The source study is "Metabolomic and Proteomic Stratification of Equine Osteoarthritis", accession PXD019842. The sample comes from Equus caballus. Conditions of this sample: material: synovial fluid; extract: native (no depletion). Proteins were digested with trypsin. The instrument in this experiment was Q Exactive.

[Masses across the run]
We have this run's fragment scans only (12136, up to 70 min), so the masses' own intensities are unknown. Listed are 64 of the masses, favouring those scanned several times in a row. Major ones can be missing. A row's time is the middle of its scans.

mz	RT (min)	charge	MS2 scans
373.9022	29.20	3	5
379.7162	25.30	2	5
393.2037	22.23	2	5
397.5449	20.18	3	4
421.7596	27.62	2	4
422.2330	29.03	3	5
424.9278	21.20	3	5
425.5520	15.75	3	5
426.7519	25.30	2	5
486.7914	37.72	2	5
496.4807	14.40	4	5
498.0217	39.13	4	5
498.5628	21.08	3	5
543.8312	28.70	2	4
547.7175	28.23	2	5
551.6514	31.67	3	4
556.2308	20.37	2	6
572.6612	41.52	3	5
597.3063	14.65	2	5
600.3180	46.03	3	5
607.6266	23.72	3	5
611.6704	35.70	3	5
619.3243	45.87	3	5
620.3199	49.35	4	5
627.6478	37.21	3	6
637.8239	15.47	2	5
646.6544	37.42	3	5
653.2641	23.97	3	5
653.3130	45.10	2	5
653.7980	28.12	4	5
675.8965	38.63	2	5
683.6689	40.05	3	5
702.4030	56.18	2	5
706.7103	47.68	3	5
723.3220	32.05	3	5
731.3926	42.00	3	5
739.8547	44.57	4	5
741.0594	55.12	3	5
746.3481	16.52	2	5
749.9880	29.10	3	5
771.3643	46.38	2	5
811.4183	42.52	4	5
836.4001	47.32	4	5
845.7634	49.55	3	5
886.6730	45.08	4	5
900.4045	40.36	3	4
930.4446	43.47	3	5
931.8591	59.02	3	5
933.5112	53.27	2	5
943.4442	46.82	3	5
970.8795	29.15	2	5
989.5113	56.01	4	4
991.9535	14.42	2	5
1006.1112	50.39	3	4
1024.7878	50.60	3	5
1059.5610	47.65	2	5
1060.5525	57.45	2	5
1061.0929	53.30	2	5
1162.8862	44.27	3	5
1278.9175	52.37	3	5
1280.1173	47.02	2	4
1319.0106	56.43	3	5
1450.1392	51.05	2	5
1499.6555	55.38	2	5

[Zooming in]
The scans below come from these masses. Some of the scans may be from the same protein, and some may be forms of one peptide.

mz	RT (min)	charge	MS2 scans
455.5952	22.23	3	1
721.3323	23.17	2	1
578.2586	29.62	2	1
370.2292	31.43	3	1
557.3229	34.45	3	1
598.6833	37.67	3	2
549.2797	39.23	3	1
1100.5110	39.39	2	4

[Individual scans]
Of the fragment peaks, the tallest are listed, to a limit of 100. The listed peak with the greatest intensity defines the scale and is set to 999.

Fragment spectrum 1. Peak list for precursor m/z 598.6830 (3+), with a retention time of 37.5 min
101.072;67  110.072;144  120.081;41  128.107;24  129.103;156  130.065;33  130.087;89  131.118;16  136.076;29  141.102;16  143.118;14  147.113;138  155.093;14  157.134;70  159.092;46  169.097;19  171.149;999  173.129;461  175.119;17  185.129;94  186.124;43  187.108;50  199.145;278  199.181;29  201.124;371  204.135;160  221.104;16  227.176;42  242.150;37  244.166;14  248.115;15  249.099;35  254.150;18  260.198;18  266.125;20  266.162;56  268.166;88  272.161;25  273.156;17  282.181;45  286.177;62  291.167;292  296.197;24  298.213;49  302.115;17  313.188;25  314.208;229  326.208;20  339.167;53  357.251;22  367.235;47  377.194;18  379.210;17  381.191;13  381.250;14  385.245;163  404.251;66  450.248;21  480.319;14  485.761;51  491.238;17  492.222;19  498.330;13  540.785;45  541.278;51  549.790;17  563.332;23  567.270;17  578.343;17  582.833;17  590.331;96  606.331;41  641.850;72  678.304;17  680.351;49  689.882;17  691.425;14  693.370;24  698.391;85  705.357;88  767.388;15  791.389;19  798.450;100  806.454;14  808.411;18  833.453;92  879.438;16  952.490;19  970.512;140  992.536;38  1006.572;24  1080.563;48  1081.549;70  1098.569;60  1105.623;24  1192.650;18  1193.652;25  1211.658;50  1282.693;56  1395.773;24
Top hit: VVSILAIQHKDWLSGK
Est. probability: 0.99
Alternative assignments: none
Source protein: Immunoglobulin heavy constant mu (IGHM, A0A5F5PLA4)
Ions assigned: Imm-Q at 101.07 | Imm-H at 110.07 | y1-18 at 129.10 | y1-17 at 130.09 | y1 at 147.11 | int LA-28 at 157.13 | Imm-W at 159.09 | a2 at 171.15 | int SI-28 at 173.13 | int LA at 185.13 | y2-18 at 186.12 | y2-17 at 187.11 | b2 at 199.15 | int IL-28 at 199.18 | int SI at 201.12 | y2 at 204.14 | int IL at 227.18 | int IQ at 242.15 | int QH at 266.13 | int HK at 266.16 | b3-18 at 268.17 | y3-18 at 273.16 | b3 at 286.18 | y3 at 291.17 | int SIL-18 at 296.20 | int ILA at 298.21 | int DW at 302.12 | int AIQ at 313.19 | int SIL at 314.21 | int IQH at 379.21 | int HKD at 381.19 | b4-18 at 381.25 | int SILA at 385.25 | y4 at 404.25 | int AIQH at 450.25 | y8^2+ at 485.76 | y9-18^2+ at 540.79 | y9-17^2+ at 541.28 | y9^2+ at 549.79 | int HKDW at 567.27 | y5 at 590.33 | y10^2+ at 606.33 | y11^2+ at 641.85 | y12-17^2+ at 689.88 | y12^2+ at 698.39 | y6 at 705.36 | y14^2+ at 798.45 | y7 at 833.45 | y8 at 970.51 | y9-18 at 1080.56 | y9-17 at 1081.55 | y9 at 1098.57 | y10-18 at 1193.65 | y10 at 1211.66 | y11 at 1282.69 | y12 at 1395.77

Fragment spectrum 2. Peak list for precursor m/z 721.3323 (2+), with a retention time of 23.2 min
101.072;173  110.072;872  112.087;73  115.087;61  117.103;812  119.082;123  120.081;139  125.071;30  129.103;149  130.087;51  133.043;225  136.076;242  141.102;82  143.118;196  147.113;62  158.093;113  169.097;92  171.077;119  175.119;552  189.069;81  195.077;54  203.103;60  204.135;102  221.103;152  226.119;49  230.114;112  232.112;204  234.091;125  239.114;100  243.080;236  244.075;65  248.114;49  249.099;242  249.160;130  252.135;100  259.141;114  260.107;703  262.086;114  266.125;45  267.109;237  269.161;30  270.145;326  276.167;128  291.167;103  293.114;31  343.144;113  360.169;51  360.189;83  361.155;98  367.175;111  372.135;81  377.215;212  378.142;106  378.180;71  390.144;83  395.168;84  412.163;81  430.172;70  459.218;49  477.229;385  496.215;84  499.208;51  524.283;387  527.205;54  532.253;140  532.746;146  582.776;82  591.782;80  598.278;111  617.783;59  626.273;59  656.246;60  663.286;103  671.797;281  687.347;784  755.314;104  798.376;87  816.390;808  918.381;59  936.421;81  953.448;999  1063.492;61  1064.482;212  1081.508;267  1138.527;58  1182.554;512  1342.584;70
Top hit: VC(cam)TQHEYFTTR
Est. probability: 0.99
Alternative assignments: none
Source protein: Alpha-2-macroglobulin (A2M, F6RI47)
Ions assigned: Imm-Q at 101.07 | Imm-H at 110.07 | Imm-R-17 at 112.09 | Imm-F at 120.08 | Imm-C(cam) at 133.04 | Imm-Y at 136.08 | y1-17 at 158.09 | y1 at 175.12 | int TT at 203.10 | int TQ at 230.11 | a2 at 232.11 | int C(cam)T-28 at 234.09 | int HE-28 at 239.11 | int C(cam)T-18 at 244.08 | int HE-18 at 249.10 | y2-17 at 259.14 | b2 at 260.11 | int C(cam)T at 262.09 | int QH at 266.13 | int HE at 267.11 | y2 at 276.17 | int EY at 293.11 | b3-18 at 343.14 | y3-17 at 360.19 | b3 at 361.16 | int TQH at 367.18 | int C(cam)TQ-18 at 372.14 | y3 at 377.22 | int C(cam)TQ at 390.14 | int QHE at 395.17 | int HEY-18 at 412.16 | int HEY at 430.17 | y7^2+ at 477.23 | int TQHE at 496.22 | y4 at 524.28 | int C(cam)TQH at 527.21 | y8-18^2+ at 532.25 | y8-17^2+ at 532.75 | y9-18^2+ at 582.78 | y9^2+ at 591.78 | a5 at 598.28 | b5 at 626.27 | y10-17^2+ at 663.29 | y10^2+ at 671.80 | y5 at 687.35 | b6 at 755.31 | y6-18 at 798.38 | y6 at 816.39 | b7 at 918.38 | y7-17 at 936.42 | y7 at 953.45 | y8-18 at 1063.49 | y8-17 at 1064.48 | y8 at 1081.51 | y9 at 1182.55 | y10 at 1342.58

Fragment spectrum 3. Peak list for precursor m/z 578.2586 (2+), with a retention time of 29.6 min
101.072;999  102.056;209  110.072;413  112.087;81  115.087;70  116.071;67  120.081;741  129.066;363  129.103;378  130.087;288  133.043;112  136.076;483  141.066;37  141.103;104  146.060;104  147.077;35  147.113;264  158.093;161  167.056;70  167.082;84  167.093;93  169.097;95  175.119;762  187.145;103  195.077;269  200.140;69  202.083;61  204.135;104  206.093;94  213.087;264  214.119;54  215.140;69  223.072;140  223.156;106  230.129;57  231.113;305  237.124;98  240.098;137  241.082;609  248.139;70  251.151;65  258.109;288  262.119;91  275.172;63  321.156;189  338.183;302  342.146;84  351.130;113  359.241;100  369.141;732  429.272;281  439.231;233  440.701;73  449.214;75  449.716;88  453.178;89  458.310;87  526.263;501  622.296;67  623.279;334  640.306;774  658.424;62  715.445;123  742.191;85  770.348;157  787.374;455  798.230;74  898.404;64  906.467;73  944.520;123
Top hit: (pyro)-QEQFNSTYR
Est. probability: 0.99
Alternative assignments: none
Source protein: Immunoglobulin heavy constant mu (IGHM, A0A5F5PLA4)
Ions assigned: Imm-Q at 101.07 | Imm-E at 102.06 | Imm-R-17 at 112.09 | Imm-F at 120.08 | Imm-Y at 136.08 | y1-17 at 158.09 | y1 at 175.12 | int NS at 202.08 | a2 at 213.09 | b2-18 at 223.07 | int EQ-18 at 240.10 | b2 at 241.08 | int EQ at 258.11 | int FN at 262.12 | y2-17 at 321.16 | y2 at 338.18 | b3-18 at 351.13 | b3 at 369.14 | y3 at 439.23 | y7-18^2+ at 449.21 | y4 at 526.26 | y5-18 at 622.30 | y5-17 at 623.28 | y5 at 640.31 | y6-17 at 770.35 | y6 at 787.37 | y7-17 at 898.40

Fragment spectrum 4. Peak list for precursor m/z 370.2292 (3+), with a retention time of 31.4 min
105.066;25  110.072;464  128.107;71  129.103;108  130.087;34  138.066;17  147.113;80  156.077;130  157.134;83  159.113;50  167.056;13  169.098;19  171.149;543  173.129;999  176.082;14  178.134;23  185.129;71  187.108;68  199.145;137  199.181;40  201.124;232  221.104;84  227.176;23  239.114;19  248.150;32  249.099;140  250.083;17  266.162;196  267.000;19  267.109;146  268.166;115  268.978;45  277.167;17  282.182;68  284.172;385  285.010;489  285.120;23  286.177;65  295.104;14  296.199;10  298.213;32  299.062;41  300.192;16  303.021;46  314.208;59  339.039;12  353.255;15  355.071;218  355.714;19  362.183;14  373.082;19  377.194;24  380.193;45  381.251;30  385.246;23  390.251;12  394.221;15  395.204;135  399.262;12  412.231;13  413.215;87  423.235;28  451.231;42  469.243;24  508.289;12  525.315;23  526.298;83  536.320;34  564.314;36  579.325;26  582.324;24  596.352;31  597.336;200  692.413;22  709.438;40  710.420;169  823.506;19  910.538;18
Against scan 1, the neutral mass is about 685.36 Da lighter. Recurring here: that scan's b2, b3 and y1. Moved by the same mass, divided by the ion's charge: scan 1's y9 to 413.22 (y3 here), y10 to 526.30 (y4 here), y11 to 597.34 (y5 here), y12 to 710.42 (y6 here), y12^2+ to 355.71 (y6^2+ here).
Top hit: VVSILAIQ(deam)HK
Est. probability: 0.90
Alternative assignments: none
Source protein: Immunoglobulin heavy constant mu (IGHM, A0A5F5PLA4)
Ions assigned: Imm-H at 110.07 | y1-18 at 129.10 | y1-17 at 130.09 | y1 at 147.11 | a2 at 171.15 | b2 at 199.15 | y2-18 at 266.16 | b3-18 at 268.17 | int VSI-18 at 282.18 | y2 at 284.17 | b3 at 286.18 | int SIL-18 at 296.20 | int ILA at 298.21 | int VSI at 300.19 | int SIL at 314.21 | y6^2+ at 355.71 | int IQ(deam)H at 380.19 | b4-18 at 381.25 | int SILA at 385.25 | y3-18 at 395.20 | b4 at 399.26 | y3 at 413.22 | int AIQ(deam)H at 451.23 | y4-18 at 508.29 | y4 at 526.30 | y5 at 597.34 | y6 at 710.42 | y7 at 823.51 | y8 at 910.54

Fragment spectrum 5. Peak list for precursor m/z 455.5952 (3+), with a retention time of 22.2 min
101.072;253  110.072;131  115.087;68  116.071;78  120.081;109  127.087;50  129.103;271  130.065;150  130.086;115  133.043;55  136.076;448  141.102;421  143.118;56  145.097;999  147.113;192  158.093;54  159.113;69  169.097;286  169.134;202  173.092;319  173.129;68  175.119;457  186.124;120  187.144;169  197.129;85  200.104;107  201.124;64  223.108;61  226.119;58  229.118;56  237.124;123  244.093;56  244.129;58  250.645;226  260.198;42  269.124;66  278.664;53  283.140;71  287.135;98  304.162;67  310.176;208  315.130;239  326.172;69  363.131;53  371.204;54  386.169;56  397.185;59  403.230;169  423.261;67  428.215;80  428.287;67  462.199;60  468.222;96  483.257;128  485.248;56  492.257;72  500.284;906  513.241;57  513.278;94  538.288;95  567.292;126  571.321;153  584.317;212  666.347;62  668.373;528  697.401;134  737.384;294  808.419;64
Top hit: (cam)-VNNKALPAPVER
Est. probability: 0.70
Alternative assignments: none
Source protein: Immunoglobulin heavy constant mu (IGHM, A0A5F5PLA4), if the peptide is right
Ions assigned: a1 at 129.10 | y1-17 at 158.09 | y1 at 175.12 | y4^2+ at 250.65 | y2-17 at 287.14 | y2 at 304.16 | int PVE at 326.17 | y3 at 403.23 | y4-17 at 483.26 | y4 at 500.28 | b4 at 513.28 | b5-17 at 567.29 | y5 at 571.32 | b5 at 584.32 | y6 at 668.37 | b6 at 697.40

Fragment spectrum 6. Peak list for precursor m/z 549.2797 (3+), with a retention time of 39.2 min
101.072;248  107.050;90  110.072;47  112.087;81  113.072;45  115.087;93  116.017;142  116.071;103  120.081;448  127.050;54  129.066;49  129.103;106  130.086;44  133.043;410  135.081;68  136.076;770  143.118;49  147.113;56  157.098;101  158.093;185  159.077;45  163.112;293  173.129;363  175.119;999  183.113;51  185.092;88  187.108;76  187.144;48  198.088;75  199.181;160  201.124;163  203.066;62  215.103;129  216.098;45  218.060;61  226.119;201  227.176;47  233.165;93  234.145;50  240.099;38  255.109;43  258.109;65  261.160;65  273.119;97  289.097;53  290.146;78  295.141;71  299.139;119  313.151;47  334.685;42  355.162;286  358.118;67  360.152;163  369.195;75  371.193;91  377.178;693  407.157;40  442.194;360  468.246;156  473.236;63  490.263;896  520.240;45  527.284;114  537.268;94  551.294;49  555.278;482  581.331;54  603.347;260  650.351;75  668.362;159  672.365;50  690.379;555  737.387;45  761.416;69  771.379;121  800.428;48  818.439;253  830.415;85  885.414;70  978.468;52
Top hit: SPQELLC(cam)GASLISDR
Est. probability: 0.99
Alternative assignments: none
Source protein: Prothrombin (F2, F7BFJ1)
Ions assigned: Imm-Q at 101.07 | Imm-R-17 at 112.09 | int GA at 129.07 | Imm-C(cam) at 133.04 | a2 at 157.10 | y1-17 at 158.09 | int AS at 159.08 | int SL-28 at 173.13 | y1 at 175.12 | int SL-18 at 183.11 | b2 at 185.09 | int GAS-18 at 198.09 | int LL-28 at 199.18 | int SL at 201.12 | int SD at 203.07 | int GAS at 216.10 | int C(cam)G at 218.06 | int PQ at 226.12 | int LL at 227.18 | int QE-18 at 240.10 | int QE at 258.11 | y2-17 at 273.12 | int C(cam)GA at 289.10 | y2 at 290.15 | b3-18 at 295.14 | b3 at 313.15 | int PQE at 355.16 | y3-17 at 360.15 | int QEL at 371.19 | y3 at 377.18 | b4 at 442.19 | int PQEL at 468.25 | y4-17 at 473.24 | y4 at 490.26 | a5 at 527.28 | b5-18 at 537.27 | b5 at 555.28 | int PQELL at 581.33 | y5 at 603.35 | b6-18 at 650.35 | b6 at 668.36 | y6-18 at 672.37 | y6 at 690.38 | y7 at 761.42 | y14-17^2+ at 771.38 | y8-18 at 800.43 | y8 at 818.44 | b8 at 885.41 | y9 at 978.47

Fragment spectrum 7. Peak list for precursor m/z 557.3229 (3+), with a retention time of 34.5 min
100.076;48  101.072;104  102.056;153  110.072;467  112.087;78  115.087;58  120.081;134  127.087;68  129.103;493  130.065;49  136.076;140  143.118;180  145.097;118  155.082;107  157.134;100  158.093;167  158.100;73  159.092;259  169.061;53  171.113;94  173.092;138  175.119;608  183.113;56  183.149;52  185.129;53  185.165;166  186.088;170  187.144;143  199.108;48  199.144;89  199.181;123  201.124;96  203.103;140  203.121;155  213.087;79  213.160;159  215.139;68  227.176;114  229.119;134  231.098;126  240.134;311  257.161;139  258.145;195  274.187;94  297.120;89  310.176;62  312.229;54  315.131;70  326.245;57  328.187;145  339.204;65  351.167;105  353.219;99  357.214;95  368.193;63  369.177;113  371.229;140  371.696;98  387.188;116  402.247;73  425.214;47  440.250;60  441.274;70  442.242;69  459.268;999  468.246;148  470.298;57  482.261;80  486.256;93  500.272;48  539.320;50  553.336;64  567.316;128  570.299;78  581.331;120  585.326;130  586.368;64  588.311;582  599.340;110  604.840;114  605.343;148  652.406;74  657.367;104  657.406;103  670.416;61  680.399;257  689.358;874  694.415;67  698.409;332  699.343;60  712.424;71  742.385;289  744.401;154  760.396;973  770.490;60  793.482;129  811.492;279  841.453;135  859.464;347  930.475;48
Top hit: EKEVVLLVATEGQVR
Est. probability: 0.99
Alternative assignments: none
Source protein: Aggrecan core protein (ACAN, F7C3C6)
Ions assigned: Imm-Q at 101.07 | a1 at 102.06 | Imm-R-17 at 112.09 | int VA-28 at 143.12 | int AT-28 at 145.10 | int AT-18 at 155.08 | y1-17 at 158.09 | int VA at 171.11 | int AT at 173.09 | y1 at 175.12 | int VL-28 at 185.17 | int GQ at 186.09 | int VV at 199.14 | int LL-28 at 199.18 | int EV-28 at 201.12 | int TE-28 at 203.10 | int TE-18 at 213.09 | int VL at 213.16 | int LL at 227.18 | int EV at 229.12 | int TE at 231.10 | b2-18 at 240.13 | y2-17 at 257.16 | b2 at 258.15 | y2 at 274.19 | int EGQ-18 at 297.12 | int EVV-18 at 310.18 | int VVL at 312.23 | int EGQ at 315.13 | int VLL at 326.25 | int EVV at 328.19 | int KEV-18 at 339.20 | int KEV at 357.21 | b3-18 at 369.18 | y7-18^2+ at 371.70 | b3 at 387.19 | y3 at 402.25 | int EVVL at 441.27 | y4-17 at 442.24 | y4 at 459.27 | b4-18 at 468.25 | b4 at 486.26 | b5-18 at 567.32 | y5-18 at 570.30 | b5 at 585.33 | y5 at 588.31 | a6 at 670.42 | b6-18 at 680.40 | y6 at 689.36 | b6 at 698.41 | y7-18 at 742.39 | y7 at 760.40 | b7-18 at 793.48 | b7 at 811.49 | y8-18 at 841.45 | y8 at 859.46

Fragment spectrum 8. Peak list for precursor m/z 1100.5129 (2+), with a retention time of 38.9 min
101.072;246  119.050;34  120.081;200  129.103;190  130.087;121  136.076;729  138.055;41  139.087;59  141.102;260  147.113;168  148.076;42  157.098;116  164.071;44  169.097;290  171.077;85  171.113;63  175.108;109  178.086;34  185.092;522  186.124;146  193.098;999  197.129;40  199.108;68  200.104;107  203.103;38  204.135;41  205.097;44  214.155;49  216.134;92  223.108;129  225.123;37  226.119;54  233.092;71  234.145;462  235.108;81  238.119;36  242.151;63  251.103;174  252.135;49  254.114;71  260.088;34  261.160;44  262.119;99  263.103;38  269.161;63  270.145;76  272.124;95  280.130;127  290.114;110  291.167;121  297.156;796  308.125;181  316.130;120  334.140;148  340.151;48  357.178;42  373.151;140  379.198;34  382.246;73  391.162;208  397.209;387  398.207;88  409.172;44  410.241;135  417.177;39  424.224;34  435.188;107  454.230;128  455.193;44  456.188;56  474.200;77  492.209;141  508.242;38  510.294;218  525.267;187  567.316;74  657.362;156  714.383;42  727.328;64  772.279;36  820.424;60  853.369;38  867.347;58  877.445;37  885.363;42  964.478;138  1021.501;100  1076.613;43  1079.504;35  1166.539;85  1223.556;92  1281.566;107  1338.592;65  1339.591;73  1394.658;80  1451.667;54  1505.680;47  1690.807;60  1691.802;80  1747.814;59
Top hit: (cam)-YSTTPAQLDSDGSYFLYSK
Est. probability: 0.75
Alternative assignments: none
Source protein: Immunoglobulin heavy constant mu (IGHM, A0A5F5PLA4), if the peptide is right
Ions assigned: Imm-Q at 101.07 | Imm-F at 120.08 | y1-18 at 129.10 | y1-17 at 130.09 | Imm-Y at 136.08 | int PA-28 at 141.10 | y1 at 147.11 | int PA at 169.10 | int TP-28 at 171.11 | int TT-28 at 175.11 | int TT-18 at 185.09 | a1 at 193.10 | int TP at 199.11 | int AQ at 200.10 | int TT at 203.10 | int QL-28 at 214.16 | y2-18 at 216.13 | int SY-28 at 223.11 | int SY-18 at 233.09 | y2 at 234.15 | int QL at 242.15 | int SY at 251.10 | int TPA-18 at 252.14 | int SDG at 260.09 | int FL at 261.16 | int TPA at 270.15 | a2 at 280.13 | b2-18 at 290.11 | int PAQ at 297.16 | b2 at 308.13 | int QLD at 357.18 | y3-18 at 379.20 | b3-18 at 391.16 | y3 at 397.21 | int TPAQ at 398.21 | b3 at 409.17 | int PAQL at 410.24 | int YFL at 424.22 | int GSYF at 455.19 | b4-18 at 492.21 | y4 at 510.29 | int PAQLD at 525.27 | y5 at 657.36 | y6 at 820.42 | y8 at 964.48 | y9 at 1079.50 | y10 at 1166.54 | y11 at 1281.57 | y12 at 1394.66 | y13-17 at 1505.68 | y15 at 1690.81 | y15 13C at 1691.80

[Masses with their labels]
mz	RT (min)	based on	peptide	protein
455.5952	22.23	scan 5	(cam)-VNNKALPAPVER (uncertain)	IGHM, if the peptide is right
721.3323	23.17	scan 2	VC(cam)TQHEYFTTR	A2M
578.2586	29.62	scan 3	(pyro)-QEQFNSTYR	IGHM
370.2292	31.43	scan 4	VVSILAIQ(deam)HK	IGHM
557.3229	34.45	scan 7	EKEVVLLVATEGQVR	ACAN
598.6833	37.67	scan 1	VVSILAIQHKDWLSGK	IGHM
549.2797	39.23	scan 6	SPQELLC(cam)GASLISDR	Prothrombin (F7BFJ1)
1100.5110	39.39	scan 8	(cam)-YSTTPAQLDSDGSYFLYSK (uncertain)	IGHM, if the peptide is right

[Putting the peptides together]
- Scans 1, 3 and 4: 3 peptides of Immunoglobulin heavy constant mu (IGHM, A0A5F5PLA4). These scans cover residues 300-324 of its 525 residues. Scans 5 and 8 may belong here too.